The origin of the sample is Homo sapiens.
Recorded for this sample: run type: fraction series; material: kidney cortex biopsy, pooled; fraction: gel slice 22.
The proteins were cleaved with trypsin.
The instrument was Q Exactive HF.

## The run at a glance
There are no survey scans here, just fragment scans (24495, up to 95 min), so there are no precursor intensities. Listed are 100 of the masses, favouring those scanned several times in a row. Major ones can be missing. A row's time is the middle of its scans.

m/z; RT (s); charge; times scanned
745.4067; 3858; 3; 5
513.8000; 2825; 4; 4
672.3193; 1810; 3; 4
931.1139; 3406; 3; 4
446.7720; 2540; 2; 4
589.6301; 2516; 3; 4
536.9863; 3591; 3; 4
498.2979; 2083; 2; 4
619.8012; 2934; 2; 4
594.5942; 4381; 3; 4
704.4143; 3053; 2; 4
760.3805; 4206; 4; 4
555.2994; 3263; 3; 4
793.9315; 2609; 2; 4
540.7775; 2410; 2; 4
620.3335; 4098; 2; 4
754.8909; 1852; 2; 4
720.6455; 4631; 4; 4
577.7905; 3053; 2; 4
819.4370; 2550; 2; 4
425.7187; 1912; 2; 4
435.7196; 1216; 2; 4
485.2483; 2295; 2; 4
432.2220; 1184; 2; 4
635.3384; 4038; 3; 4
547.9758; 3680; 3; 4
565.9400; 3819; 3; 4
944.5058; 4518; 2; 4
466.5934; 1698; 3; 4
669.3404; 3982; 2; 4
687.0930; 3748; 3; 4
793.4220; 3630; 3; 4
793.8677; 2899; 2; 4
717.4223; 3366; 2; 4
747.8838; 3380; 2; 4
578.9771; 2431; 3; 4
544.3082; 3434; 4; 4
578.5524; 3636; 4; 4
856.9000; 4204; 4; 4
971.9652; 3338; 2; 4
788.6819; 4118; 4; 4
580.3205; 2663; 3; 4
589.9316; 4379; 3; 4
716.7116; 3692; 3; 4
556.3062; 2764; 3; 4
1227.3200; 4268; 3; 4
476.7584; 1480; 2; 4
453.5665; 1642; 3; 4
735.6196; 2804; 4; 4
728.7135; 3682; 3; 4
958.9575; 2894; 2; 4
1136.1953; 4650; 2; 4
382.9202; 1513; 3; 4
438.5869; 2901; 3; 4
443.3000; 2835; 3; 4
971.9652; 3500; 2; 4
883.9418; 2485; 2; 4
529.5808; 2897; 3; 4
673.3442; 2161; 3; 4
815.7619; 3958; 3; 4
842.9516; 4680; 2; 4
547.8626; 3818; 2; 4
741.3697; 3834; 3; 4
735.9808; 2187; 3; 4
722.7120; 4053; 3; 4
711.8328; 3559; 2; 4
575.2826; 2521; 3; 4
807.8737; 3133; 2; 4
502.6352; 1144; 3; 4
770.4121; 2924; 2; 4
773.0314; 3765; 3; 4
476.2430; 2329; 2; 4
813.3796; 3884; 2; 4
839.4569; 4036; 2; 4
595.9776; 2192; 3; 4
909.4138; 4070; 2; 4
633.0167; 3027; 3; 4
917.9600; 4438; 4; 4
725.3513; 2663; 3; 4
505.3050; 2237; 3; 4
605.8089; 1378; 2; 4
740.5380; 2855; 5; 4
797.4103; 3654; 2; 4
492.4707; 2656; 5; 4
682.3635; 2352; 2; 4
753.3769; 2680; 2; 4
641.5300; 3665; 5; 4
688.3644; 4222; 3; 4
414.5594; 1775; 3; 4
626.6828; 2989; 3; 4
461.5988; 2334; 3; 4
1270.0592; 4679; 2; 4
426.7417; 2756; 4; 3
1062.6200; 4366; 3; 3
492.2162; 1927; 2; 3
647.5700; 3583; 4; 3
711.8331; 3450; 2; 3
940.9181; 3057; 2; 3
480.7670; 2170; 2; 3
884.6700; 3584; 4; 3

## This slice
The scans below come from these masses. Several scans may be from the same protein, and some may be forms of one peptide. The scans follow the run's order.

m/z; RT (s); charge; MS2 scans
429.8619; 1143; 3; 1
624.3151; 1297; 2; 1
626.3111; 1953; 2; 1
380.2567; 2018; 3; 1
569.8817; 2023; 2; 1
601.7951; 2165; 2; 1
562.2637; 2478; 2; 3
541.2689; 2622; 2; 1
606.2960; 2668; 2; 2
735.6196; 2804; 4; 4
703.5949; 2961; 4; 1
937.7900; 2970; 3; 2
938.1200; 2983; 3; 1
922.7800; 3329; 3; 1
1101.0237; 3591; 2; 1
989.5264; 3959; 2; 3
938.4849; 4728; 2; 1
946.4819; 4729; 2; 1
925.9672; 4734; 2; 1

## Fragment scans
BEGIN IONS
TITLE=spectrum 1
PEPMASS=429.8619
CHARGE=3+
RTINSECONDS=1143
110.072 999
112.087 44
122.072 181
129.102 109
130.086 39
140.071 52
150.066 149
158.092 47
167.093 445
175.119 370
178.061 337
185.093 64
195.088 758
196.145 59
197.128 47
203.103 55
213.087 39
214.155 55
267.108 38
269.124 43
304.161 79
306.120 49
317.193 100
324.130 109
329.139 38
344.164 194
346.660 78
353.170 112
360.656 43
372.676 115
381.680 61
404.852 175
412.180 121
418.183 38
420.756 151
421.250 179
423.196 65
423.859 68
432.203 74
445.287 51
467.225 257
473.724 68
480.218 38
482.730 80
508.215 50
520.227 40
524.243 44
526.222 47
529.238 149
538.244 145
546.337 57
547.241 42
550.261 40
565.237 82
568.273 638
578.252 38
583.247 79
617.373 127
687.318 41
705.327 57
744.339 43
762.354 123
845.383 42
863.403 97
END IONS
First choice: GHETTGHTYER
Certainty: very high
From: Uncharacterized protein C11orf52 (C11orf52, Q96A22)
Explained peaks: immonium H (110.072) | immonium R-NH3 (112.087) | y1-NH3 (158.092) | a2 (167.093) | y1 (175.119) | internal TT-H2O (185.093) | b2 (195.088) | internal TT (203.103) | internal HE (267.108) | y2 (304.161) | b3-H2O (306.120) | b3 (324.130) | y5-H2O++ (344.164) | y5++ (353.170) | b7++ (360.656) | y6-H2O++ (372.676) | y6++ (381.680) | y7-H2O++ (423.196) | parent-H2O+++ (423.859) | y7++ (432.203) | y3 (467.225) | y8-H2O++ (473.724) | y8++ (482.730) | b5-H2O (508.215) | b5 (526.222) | y9-H2O++ (538.244) | y9++ (547.241) | y4-H2O (550.261) | b6-H2O (565.237) | y4 (568.273) | b6 (583.247) | y5-H2O (687.318) | y5 (705.327) | y6-H2O (744.339) | y6 (762.354) | y7-H2O (845.383) | y7 (863.403)

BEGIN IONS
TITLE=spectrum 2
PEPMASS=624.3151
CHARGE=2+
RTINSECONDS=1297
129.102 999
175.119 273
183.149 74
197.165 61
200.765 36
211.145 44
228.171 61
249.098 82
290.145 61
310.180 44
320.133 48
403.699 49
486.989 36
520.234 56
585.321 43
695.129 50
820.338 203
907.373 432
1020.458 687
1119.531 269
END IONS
First choice: KVLSGQDTEDR
Certainty: very high
From: Vesicle transport protein SFT2B (SFT2D2, O95562)
Explained peaks: y1 (175.119) | b2-NH3 (211.145) | b2 (228.171) | y2 (290.145) | y4 (520.234) | y7 (820.338) | y8 (907.373) | y9 (1020.458) | y10 (1119.531)

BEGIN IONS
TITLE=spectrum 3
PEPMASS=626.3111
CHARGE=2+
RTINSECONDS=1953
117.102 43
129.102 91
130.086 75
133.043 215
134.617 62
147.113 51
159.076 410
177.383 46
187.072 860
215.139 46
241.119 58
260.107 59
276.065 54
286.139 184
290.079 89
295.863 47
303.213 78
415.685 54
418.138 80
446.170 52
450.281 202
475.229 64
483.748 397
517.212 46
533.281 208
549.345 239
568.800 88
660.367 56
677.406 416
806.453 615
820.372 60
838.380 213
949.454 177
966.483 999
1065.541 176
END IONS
First choice: DAVC(cam)EQVFRK
Certainty: very high
From: Retinol-binding protein 5 (RBP5, P82980)
Explained peaks: y1-H2O (129.102) | y1-NH3 (130.086) | immonium C(cam) (133.043) | y1 (147.113) | a2 (159.076) | b2 (187.072) | internal VC(cam) (260.107) | b3 (286.139) | internal C(cam)E (290.079) | y2 (303.213) | internal C(cam)EQ (418.138) | b4 (446.170) | y3 (450.281) | y7-NH3++ (475.229) | y7++ (483.748) | y8++ (533.281) | y4 (549.345) | y9++ (568.800) | y5 (677.406) | y6 (806.453) | y7-NH3 (949.454) | y7 (966.483) | y8 (1065.541)

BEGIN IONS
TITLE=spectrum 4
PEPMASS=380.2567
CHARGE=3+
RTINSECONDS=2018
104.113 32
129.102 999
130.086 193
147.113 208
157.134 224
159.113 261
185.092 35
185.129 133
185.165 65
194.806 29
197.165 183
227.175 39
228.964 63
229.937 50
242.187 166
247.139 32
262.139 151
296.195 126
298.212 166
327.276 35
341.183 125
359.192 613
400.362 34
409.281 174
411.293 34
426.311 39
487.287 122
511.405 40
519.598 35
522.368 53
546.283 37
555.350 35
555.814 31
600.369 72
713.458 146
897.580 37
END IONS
First choice: KIALLLKPDK
Certainty: very high
From: Retinol-binding protein 5 (RBP5, P82980)
Explained peaks: y1-H2O (129.102) | y1-NH3 (130.086) | y1 (147.113) | internal IA-CO (157.134) | internal IA (185.129) | internal LL (227.175) | b2 (242.187) | y2 (262.139) | b3-NH3 (296.195) | internal IAL (298.212) | y3-H2O (341.183) | y3 (359.192) | b4-NH3 (409.281) | internal IALL (411.293) | b4 (426.311) | y4 (487.287) | b5-NH3 (522.368) | y5 (600.369) | y6 (713.458) | y8 (897.580)

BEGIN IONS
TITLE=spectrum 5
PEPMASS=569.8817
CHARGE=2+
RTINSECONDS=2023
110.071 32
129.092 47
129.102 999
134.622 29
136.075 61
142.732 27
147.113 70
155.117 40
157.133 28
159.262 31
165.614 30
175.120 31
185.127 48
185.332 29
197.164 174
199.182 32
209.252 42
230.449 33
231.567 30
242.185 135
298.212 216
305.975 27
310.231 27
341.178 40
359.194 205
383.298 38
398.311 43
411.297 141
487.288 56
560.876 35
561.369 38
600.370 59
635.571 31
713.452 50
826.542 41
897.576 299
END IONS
Same neutral mass as scan 4, at another charge and at about the same time. Shared peaks include scan 4's b2, y1, y3, y4, y5, y6 and y8.
First choice: KIALLLKPDK
Certainty: very high
From: Retinol-binding protein 5 (RBP5, P82980)
Explained peaks: y1-H2O (129.102) | y1 (147.113) | b2 (242.185) | internal IAL (298.212) | y3-H2O (341.178) | y3 (359.194) | internal IALL (411.297) | y4 (487.288) | parent-H2O++ (560.876) | parent-NH3++ (561.369) | y5 (600.370) | y6 (713.452) | y7 (826.542) | y8 (897.576)

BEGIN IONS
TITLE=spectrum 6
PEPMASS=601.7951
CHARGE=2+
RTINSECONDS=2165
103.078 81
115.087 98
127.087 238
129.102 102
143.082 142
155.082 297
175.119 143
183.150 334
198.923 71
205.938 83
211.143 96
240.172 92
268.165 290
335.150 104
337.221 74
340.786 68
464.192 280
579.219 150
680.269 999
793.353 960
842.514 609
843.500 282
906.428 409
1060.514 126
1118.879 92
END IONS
First choice: AAGPLLTDEC(cam)R
Certainty: very high
From: ADP-ribose glycohydrolase MACROD1 (MACROD1, Q9BQ69)
Explained peaks: a2 (115.087) | internal GP-CO (127.087) | b2 (143.082) | internal GP (155.082) | y1 (175.119) | internal PL-CO (183.150) | internal PL (211.143) | internal GPL (268.165) | y2 (335.150) | y3 (464.192) | y4 (579.219) | y5 (680.269) | y6 (793.353) | y7 (906.428) | y9 (1060.514)

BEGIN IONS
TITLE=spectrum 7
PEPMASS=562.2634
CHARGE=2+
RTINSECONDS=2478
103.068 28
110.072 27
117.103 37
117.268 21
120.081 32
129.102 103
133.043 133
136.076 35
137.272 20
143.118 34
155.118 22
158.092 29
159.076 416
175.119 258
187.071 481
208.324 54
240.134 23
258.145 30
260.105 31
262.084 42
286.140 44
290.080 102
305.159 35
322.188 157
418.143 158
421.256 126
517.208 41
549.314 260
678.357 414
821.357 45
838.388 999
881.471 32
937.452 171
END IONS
Relative to scan 3, the neutral mass is about 128.10 Da lighter. The peaks in common include that scan's b2 and b3. Moved by the same mass: scan 3's y2 to 175.119 (y1 here), y3 to 322.188 (y2 here), y4 to 421.256 (y3 here), y5 to 549.314 (y4 here), y6 to 678.357 (y5 here).
First choice: DAVC(cam)EQVFR
Certainty: very high
From: Retinol-binding protein 5 (RBP5, P82980)
Explained peaks: immonium F (120.081) | immonium C(cam) (133.043) | y1-NH3 (158.092) | a2 (159.076) | y1 (175.119) | b2 (187.071) | a3 (258.145) | internal VC(cam) (260.105) | internal C(cam)E-CO (262.084) | b3 (286.140) | internal C(cam)E (290.080) | y2-NH3 (305.159) | y2 (322.188) | y3 (421.256) | internal VC(cam)EQ (517.208) | y4 (549.314) | y5 (678.357) | y6-NH3 (821.357) | y6 (838.388) | y7 (937.452)

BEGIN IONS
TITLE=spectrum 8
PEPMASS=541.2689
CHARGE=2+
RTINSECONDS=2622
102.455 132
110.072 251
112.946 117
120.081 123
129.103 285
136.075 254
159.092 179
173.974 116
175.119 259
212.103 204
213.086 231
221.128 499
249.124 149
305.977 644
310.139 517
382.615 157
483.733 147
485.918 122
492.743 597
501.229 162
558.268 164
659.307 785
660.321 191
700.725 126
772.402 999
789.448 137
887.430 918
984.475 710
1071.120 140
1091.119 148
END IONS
First choice: PPN(deam)LTGYYR
Certainty: very high
From: Retinol-binding protein 5 (RBP5, P82980)
Explained peaks: immonium Y (136.075) | y1 (175.119) | internal PN(deam) (213.086) | b3 (310.139) | y8-H2O++ (483.733) | y8++ (492.743) | y4 (558.268) | y5 (659.307) | y6 (772.402) | y7 (887.430) | y8 (984.475)

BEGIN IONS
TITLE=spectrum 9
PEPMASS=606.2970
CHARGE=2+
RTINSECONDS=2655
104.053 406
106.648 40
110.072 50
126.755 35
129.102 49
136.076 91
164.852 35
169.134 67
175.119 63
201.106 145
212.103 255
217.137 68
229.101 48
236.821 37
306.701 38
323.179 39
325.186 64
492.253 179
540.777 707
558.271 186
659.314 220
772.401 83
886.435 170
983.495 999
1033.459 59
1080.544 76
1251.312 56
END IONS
Against scan 8, this peptide measures about 130.06 Da heavier. Recurring here: scan 8's y1, y4, y5 and y6.
First choice: MPPNLTGYYR
Certainty: very high
From: Retinol-binding protein 5 (RBP5, P82980)
Explained peaks: immonium M (104.053) | immonium Y (136.076) | y1 (175.119) | a2 (201.106) | internal PN (212.103) | b2 (229.101) | internal PNL (325.186) | y8++ (492.253) | y9++ (540.777) | y4 (558.271) | y5 (659.314) | y6 (772.401) | y7 (886.435) | y8 (983.495) | y9 (1080.544)

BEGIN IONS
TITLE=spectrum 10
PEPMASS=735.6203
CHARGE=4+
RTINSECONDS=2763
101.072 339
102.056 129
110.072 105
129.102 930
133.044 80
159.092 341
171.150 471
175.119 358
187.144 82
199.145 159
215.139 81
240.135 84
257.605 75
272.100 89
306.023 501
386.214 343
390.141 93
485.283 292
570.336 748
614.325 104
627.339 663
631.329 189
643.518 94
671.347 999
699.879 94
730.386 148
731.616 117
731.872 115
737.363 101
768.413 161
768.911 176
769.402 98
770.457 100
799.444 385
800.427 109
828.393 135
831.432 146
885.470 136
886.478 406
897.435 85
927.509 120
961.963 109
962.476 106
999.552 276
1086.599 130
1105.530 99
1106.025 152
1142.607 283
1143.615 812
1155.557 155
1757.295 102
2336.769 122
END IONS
First choice: KC(cam)QTIVTWEEEHLVC(cam)VQKGEVPNR
Certainty: very high
From: Retinol-binding protein 5 (RBP5, P82980)
Explained peaks: immonium Q (101.072) | immonium E (102.056) | immonium H (110.072) | immonium C(cam) (133.044) | immonium W (159.092) | y1 (175.119) | y3 (386.214) | internal C(cam)QT (390.141) | y4 (485.283) | y5 (614.325) | b5 (631.329) | y6 (671.347) | y12++ (699.879) | b6 (730.386) | y18+++ (737.363) | y13++ (768.413) | y13++ isotope (768.911) | y7 (799.444) | b7 (831.432) | y15++ (897.435) | y8 (927.509) | y16++ (961.963) | y18++ (1105.530) | y18++ isotope (1106.025)

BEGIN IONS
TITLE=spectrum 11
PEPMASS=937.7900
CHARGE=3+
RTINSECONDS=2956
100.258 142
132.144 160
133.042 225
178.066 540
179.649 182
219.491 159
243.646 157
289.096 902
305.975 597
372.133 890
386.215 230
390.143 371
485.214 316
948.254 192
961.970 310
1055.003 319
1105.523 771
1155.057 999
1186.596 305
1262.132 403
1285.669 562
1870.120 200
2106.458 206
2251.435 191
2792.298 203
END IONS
Compared with scan 10, the neutral mass is about 128.10 Da lighter. Recurring here: scan 10's y3, y16++ and y18++.
First choice: C(cam)QTIVTWEEEHLVC(cam)VQKGEVPNR
Certainty: high
From: Retinol-binding protein 5 (RBP5, P82980)
Explained peaks: a1 (133.042) | b2 (289.096) | b3-H2O (372.133) | y3 (386.215) | b3 (390.143) | b4-H2O (485.214) | y16++ (961.970) | y17++ (1055.003) | y18++ (1105.523) | y19++ (1155.057) | y10 (1186.596) | y21++ (1262.132) | y11 (1285.669)

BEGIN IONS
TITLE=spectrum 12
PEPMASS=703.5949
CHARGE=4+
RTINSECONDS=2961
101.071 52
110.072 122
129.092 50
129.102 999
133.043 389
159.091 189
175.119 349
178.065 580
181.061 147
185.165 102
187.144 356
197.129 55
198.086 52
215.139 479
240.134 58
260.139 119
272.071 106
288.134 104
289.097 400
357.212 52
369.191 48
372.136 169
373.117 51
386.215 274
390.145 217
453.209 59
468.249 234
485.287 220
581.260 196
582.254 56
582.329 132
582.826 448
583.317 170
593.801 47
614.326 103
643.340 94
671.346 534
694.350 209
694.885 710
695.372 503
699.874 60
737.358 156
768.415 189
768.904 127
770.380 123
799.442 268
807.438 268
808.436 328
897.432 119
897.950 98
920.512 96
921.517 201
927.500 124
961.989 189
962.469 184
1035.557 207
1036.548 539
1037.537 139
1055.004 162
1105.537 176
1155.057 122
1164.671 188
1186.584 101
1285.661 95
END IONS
The same neutral mass as scan 11, at another charge and at about the same time. Shared peaks include scan 11's b3, y3, y10, y11, y16++, y17++, y18++ and y19++.
First choice: C(cam)QTIVTWEEEHLVC(cam)VQKGEVPNR
Certainty: very high
From: Retinol-binding protein 5 (RBP5, P82980)
Explained peaks: immonium Q (101.071) | immonium H (110.072) | a1 (133.043) | immonium W (159.091) | y1 (175.119) | b2-NH3 (272.071) | b2 (289.097) | y3-NH3 (369.191) | b3-H2O (372.136) | b3-NH3 (373.117) | y3 (386.215) | b3 (390.145) | y4-NH3 (468.249) | y4 (485.287) | y10++ (593.801) | y5 (614.326) | y11++ (643.340) | y6 (671.346) | y12++ (699.874) | y18+++ (737.358) | y13++ (768.415) | y19+++ (770.380) | y7 (799.442) | y8 (927.500) | y16++ (961.989) | y17++ (1055.004) | y18++ (1105.537) | y19++ (1155.057) | y10 (1186.584) | y11 (1285.661)

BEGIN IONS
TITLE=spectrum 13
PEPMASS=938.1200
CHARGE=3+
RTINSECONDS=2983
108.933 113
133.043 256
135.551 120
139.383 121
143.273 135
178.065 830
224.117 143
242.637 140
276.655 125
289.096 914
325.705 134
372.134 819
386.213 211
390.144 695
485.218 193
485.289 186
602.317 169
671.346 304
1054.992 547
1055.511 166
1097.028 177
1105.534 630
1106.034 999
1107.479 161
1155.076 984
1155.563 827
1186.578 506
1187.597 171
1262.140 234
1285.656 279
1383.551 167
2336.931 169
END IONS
First choice: C(cam)QTIVTWEEEHLVC(cam)VQKGEVPNR picked at isotope +1
Certainty: low
Other possibilities: C(cam)QTIVTWEEEHLVC(cam)VQ(deam)KGEVPNR (very low)
From: Retinol-binding protein 5 (RBP5, P82980)
Explained peaks, assuming the first: a1 (133.043) | b2 (289.096) | b3-H2O (372.134) | y3 (386.213) | b3 (390.144) | b4-H2O (485.218) | y4 (485.289) | y6 (671.346) | y17++ (1054.992) | y18-NH3++ (1097.028) | y18++ (1105.534) | y18++ isotope (1106.034) | y19++ (1155.076) | y10 (1186.578) | y21++ (1262.140) | y11 (1285.656)

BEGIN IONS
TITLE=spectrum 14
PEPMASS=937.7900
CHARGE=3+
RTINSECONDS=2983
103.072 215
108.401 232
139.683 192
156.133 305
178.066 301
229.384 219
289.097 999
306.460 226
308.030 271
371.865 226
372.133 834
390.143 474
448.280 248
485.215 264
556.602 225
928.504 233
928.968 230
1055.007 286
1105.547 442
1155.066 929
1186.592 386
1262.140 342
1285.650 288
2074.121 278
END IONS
The same precursor as scan 11 and at about the same time. The peaks in common include that scan's b2, b3, y10, y11, y17++, y18++, y19++ and y21++.
First choice: C(cam)QTIVTWEEEHLVC(cam)VQKGEVPNR
Certainty: high
From: Retinol-binding protein 5 (RBP5, P82980)
Explained peaks: b2 (289.097) | b3-H2O (372.133) | b3 (390.143) | b4-H2O (485.215) | y17++ (1055.007) | y18++ (1105.547) | y19++ (1155.066) | y10 (1186.592) | y21++ (1262.140) | y11 (1285.650)

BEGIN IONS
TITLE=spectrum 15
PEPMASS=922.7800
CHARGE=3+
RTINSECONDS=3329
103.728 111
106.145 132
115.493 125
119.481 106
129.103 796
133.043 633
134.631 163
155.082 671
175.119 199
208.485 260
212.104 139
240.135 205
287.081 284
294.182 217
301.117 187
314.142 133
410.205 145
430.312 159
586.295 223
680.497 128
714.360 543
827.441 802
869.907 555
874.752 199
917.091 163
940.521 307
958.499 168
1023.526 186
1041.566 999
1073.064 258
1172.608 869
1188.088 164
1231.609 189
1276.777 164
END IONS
First choice: GSC(cam)STEVEKETQEKMTILQTYFR picked at isotope +1
Certainty: moderate
Other possibilities: GSC(cam)STEVEKETQ(deam)EKMTILQTYFR (very low)
From: V-type proton ATPase subunit G 1 (ATP6V1G1, O75348)
Explained peaks, assuming the first: immonium C(cam) (133.043) | y1 (175.119) | b3-H2O (287.081) | y4 (586.295) | y5 (714.360) | y6 (827.441) | y7 (940.521) | y15++ (958.499) | y8 (1041.566) | y9 (1172.608)

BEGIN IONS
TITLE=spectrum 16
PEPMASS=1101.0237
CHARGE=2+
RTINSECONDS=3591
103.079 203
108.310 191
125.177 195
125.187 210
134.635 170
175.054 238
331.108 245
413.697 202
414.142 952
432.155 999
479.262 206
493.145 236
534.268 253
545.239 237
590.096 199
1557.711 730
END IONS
First choice: (ac)-C(cam)QTIVTWEEEHLVC(cam)VQK
Certainty: low
From: Retinol-binding protein 5 (RBP5, P82980), if the peptide is right
Explained peaks: a1 (175.054) | b2 (331.108) | b3-H2O (414.142) | b3 (432.155) | internal EHLV (479.262) | y4 (534.268) | b4 (545.239) | y12 (1557.711)

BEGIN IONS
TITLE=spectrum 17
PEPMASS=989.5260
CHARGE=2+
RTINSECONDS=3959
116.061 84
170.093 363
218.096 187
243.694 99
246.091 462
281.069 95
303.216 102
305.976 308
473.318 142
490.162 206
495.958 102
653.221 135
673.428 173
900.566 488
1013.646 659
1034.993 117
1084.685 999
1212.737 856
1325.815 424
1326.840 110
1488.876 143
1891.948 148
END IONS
First choice: NMEDYLQALNISLAVRK
Certainty: very high
From: Retinol-binding protein 5 (RBP5, P82980)
Explained peaks: a2 (218.096) | b2 (246.091) | y2 (303.216) | y4 (473.318) | b4 (490.162) | b5 (653.221) | y6 (673.428) | y8 (900.566) | y9 (1013.646) | y10 (1084.685) | y11 (1212.737) | y12 (1325.815) | y13 (1488.876)

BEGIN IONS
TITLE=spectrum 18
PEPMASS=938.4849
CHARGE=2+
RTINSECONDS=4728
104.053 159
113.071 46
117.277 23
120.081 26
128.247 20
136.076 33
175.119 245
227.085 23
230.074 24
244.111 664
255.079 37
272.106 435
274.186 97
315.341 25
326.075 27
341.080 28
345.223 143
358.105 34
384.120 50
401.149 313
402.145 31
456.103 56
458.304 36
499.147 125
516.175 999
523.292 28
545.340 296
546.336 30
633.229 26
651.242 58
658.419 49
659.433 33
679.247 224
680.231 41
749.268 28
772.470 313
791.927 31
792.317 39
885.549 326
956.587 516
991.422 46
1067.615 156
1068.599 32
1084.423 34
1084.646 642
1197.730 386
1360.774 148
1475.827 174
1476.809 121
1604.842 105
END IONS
First choice: (+26)-NMEDYLQALNISLAVR
Certainty: moderate
From: Retinol-binding protein 5 (RBP5, P82980), if the peptide is right
Explained peaks: immonium M (104.053) | a1 (113.071) | immonium Y (136.076) | y1 (175.119) | a2 (244.111) | b2-NH3 (255.079) | b2 (272.106) | y2 (274.186) | y3 (345.223) | b3-NH3 (384.120) | b3 (401.149) | y4 (458.304) | b4-NH3 (499.147) | b4 (516.175) | y5 (545.340) | a5 (651.242) | y6 (658.419) | b5 (679.247) | y7 (772.470) | b6 (792.317) | y8 (885.549) | y9 (956.587) | b8 (991.422) | y10-NH3 (1067.615) | y10 (1084.646) | y11 (1197.730) | y12 (1360.774) | y13 (1475.827) | y14 (1604.842)

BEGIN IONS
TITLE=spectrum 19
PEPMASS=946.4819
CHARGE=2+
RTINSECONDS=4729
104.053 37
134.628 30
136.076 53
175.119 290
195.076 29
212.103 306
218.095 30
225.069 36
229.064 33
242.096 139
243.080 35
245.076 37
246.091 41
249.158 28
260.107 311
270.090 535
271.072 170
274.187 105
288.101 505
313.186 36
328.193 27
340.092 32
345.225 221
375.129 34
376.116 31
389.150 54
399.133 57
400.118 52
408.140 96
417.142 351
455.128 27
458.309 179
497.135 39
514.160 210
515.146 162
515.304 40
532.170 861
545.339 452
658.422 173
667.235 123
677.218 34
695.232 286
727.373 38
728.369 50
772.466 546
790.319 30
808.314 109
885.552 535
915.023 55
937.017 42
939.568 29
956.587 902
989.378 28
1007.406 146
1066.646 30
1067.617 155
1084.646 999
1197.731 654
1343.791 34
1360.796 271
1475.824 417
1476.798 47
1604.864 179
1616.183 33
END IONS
First choice: (ac)-NMEDYLQALNISLAVR
Certainty: very low
From: Retinol-binding protein 5 (RBP5, P82980), if the peptide is right
Explained peaks: immonium M (104.053) | immonium Y (136.076) | y1 (175.119) | internal ED (245.076) | a2 (260.107) | b2-H2O (270.090) | b2-NH3 (271.072) | y2 (274.187) | b2 (288.101) | internal LQA (313.186) | y3-NH3 (328.193) | y3 (345.225) | internal MED (376.116) | a3 (389.150) | b3-H2O (399.133) | b3-NH3 (400.118) | internal EDY (408.140) | b3 (417.142) | y4 (458.309) | b4-H2O (514.160) | b4-NH3 (515.146) | b4 (532.170) | y5 (545.339) | y6 (658.422) | a5 (667.235) | b5-H2O (677.218) | b5 (695.232) | y7 (772.466) | b6 (808.314) | y8 (885.552) | y9-NH3 (939.568) | y9 (956.587) | b8 (1007.406) | y10-H2O (1066.646) | y10-NH3 (1067.617) | y10 (1084.646) | y11 (1197.731) | y12 (1360.796) | y13 (1475.824) | y14 (1604.864)

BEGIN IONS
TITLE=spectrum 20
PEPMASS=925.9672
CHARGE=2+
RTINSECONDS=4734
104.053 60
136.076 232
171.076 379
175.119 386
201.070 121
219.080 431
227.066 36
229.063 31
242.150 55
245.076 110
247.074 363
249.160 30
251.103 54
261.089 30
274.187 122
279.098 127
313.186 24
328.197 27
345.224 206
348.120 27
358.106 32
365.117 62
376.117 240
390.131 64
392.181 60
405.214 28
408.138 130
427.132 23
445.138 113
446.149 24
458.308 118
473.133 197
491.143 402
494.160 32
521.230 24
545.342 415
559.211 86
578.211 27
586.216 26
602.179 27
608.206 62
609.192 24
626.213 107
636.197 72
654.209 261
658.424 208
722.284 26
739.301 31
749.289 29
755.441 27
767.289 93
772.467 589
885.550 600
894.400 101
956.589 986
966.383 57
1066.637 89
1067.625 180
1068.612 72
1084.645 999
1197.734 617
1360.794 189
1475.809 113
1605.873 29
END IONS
First choice: N(deam)MEDYLQALNISLAVR
Certainty: very high
From: Retinol-binding protein 5 (RBP5, P82980)
Explained peaks: immonium M (104.053) | immonium Y (136.076) | y1 (175.119) | a2 (219.080) | internal ED-H2O (227.066) | b2-H2O (229.063) | internal LQ (242.150) | internal ED (245.076) | b2 (247.074) | internal DY-CO (251.103) | internal ME (261.089) | y2 (274.187) | internal DY (279.098) | internal LQA (313.186) | y3-NH3 (328.197) | y3 (345.224) | a3 (348.120) | b3-H2O (358.106) | b3 (376.117) | internal EDY-H2O (390.131) | internal DYL (392.181) | internal YLQ (405.214) | internal EDY (408.138) | y4 (458.308) | b4-H2O (473.133) | b4 (491.143) | y5 (545.342) | a5 (626.213) | b5-H2O (636.197) | b5 (654.209) | y6 (658.424) | a6 (739.301) | y7-NH3 (755.441) | b6 (767.289) | y7 (772.467) | y8 (885.550) | y9 (956.589) | b8 (966.383) | y10-H2O (1066.637) | y10-NH3 (1067.625) | y10 (1084.645) | y11 (1197.734) | y12 (1360.794) | y13 (1475.809)

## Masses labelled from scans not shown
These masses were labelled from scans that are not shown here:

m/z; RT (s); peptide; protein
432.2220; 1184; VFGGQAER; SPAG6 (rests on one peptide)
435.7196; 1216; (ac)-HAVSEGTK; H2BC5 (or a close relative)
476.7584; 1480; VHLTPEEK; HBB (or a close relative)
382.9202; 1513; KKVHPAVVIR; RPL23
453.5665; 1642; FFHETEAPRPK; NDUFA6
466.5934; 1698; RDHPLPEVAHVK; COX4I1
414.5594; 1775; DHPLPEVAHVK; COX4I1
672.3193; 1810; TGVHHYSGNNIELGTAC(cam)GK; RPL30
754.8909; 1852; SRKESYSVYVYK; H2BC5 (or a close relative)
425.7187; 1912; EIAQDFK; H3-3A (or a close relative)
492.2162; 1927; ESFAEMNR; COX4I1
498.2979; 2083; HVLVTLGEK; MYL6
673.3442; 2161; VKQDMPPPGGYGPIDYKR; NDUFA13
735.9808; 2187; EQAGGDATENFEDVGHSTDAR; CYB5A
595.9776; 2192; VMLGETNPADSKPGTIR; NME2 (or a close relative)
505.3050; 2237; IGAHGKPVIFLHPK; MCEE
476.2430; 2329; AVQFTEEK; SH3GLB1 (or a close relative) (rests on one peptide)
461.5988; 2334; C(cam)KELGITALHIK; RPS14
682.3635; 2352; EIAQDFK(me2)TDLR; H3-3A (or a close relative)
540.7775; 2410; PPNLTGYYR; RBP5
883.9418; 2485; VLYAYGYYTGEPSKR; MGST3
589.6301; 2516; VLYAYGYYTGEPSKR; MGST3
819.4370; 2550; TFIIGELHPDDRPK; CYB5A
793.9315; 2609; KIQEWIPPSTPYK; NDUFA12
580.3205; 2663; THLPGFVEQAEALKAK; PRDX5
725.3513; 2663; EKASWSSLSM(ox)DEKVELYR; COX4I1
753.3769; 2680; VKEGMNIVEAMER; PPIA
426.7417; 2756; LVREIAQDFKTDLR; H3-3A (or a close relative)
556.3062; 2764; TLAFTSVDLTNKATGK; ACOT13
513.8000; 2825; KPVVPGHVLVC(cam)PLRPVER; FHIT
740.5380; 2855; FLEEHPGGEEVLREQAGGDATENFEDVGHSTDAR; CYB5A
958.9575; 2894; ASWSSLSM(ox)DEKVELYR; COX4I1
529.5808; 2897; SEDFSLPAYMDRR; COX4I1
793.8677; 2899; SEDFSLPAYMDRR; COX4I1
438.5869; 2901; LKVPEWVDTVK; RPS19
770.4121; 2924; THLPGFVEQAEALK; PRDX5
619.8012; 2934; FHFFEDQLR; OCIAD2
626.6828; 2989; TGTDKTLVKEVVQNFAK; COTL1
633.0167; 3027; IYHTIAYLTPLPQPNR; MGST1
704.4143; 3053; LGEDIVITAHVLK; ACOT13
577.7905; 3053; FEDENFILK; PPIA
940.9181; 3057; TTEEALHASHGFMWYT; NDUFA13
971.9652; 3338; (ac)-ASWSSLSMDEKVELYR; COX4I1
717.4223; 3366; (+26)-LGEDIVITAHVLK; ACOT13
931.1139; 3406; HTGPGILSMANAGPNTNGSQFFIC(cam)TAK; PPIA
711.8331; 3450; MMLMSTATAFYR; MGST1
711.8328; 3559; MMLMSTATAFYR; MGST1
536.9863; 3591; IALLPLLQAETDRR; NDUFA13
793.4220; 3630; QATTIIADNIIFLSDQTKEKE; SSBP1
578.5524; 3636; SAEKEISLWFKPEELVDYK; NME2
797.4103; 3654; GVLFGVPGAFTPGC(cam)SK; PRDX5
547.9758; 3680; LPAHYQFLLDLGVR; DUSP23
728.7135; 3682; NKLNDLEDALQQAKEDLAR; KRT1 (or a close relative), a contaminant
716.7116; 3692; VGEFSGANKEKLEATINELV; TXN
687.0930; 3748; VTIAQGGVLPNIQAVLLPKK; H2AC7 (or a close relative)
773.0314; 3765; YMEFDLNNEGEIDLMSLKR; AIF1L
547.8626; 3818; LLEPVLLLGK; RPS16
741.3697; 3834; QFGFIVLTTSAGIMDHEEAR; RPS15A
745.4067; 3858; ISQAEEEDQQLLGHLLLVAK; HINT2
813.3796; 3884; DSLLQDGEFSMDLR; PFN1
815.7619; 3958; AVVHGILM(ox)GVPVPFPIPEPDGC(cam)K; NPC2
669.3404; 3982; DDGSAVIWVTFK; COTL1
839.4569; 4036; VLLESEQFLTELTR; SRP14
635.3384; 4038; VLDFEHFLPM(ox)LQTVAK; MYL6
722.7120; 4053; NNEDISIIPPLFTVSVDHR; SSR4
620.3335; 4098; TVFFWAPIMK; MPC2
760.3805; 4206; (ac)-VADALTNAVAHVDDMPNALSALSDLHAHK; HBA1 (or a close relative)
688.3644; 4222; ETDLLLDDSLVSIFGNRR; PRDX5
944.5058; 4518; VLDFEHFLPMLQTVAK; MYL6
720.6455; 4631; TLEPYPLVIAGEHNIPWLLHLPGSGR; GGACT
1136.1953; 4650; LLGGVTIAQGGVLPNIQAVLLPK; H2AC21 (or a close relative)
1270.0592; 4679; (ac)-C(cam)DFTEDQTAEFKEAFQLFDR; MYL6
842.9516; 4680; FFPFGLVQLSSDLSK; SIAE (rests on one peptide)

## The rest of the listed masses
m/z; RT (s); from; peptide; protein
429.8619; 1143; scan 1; GHETTGHTYER; C11orf52
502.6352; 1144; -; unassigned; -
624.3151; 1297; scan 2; KVLSGQDTEDR; SFT2D2
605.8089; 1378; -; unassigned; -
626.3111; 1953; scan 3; DAVC(cam)EQVFRK; RBP5
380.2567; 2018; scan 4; KIALLLKPDK; RBP5
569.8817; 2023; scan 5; KIALLLKPDK; RBP5
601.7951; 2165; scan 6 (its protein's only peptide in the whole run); AAGPLLTDEC(cam)R; MACROD1 (rests on one peptide)
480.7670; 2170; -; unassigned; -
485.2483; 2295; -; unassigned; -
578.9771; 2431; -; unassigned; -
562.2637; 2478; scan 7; DAVC(cam)EQVFR; RBP5
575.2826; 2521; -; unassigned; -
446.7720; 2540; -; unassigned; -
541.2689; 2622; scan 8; PPN(deam)LTGYYR; RBP5
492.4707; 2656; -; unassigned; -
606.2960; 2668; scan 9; MPPNLTGYYR; RBP5
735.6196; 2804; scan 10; KC(cam)QTIVTWEEEHLVC(cam)VQKGEVPNR; RBP5
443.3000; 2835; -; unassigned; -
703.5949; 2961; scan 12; C(cam)QTIVTWEEEHLVC(cam)VQKGEVPNR; RBP5
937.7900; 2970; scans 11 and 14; C(cam)QTIVTWEEEHLVC(cam)VQKGEVPNR; RBP5
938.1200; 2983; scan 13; C(cam)QTIVTWEEEHLVC(cam)VQKGEVPNR picked at isotope +1 (uncertain); RBP5
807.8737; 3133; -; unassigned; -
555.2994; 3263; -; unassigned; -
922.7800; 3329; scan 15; GSC(cam)STEVEKETQEKMTILQTYFR picked at isotope +1 (uncertain); ATP6V1G1
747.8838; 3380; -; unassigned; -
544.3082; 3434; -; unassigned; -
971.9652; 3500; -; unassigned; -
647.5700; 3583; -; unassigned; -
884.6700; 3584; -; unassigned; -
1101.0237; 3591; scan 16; (ac)-C(cam)QTIVTWEEEHLVC(cam)VQK (only a guess); RBP5, if the peptide is right
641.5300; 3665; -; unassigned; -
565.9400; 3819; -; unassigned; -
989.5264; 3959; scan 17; NMEDYLQALNISLAVRK; RBP5
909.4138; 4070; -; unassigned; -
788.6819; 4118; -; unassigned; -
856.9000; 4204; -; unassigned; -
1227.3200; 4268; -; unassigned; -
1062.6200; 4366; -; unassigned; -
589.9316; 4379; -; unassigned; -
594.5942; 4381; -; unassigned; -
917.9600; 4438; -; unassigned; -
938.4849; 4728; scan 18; (+26)-NMEDYLQALNISLAVR (uncertain); RBP5, if the peptide is right
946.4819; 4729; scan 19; (ac)-NMEDYLQALNISLAVR (only a guess); RBP5, if the peptide is right
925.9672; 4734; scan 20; N(deam)MEDYLQALNISLAVR; RBP5

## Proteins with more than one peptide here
- Scans 3, 4, 5, 7, 8, 9, 10, 11, 12, 13, 14, 17 and 20: 9 peptides of Retinol-binding protein 5 (RBP5, P82980). These scans cover residues 1-10, 16-41, 82-105 and 124-133 of its 135 residues. Scans 16, 18 and 19 may belong here too.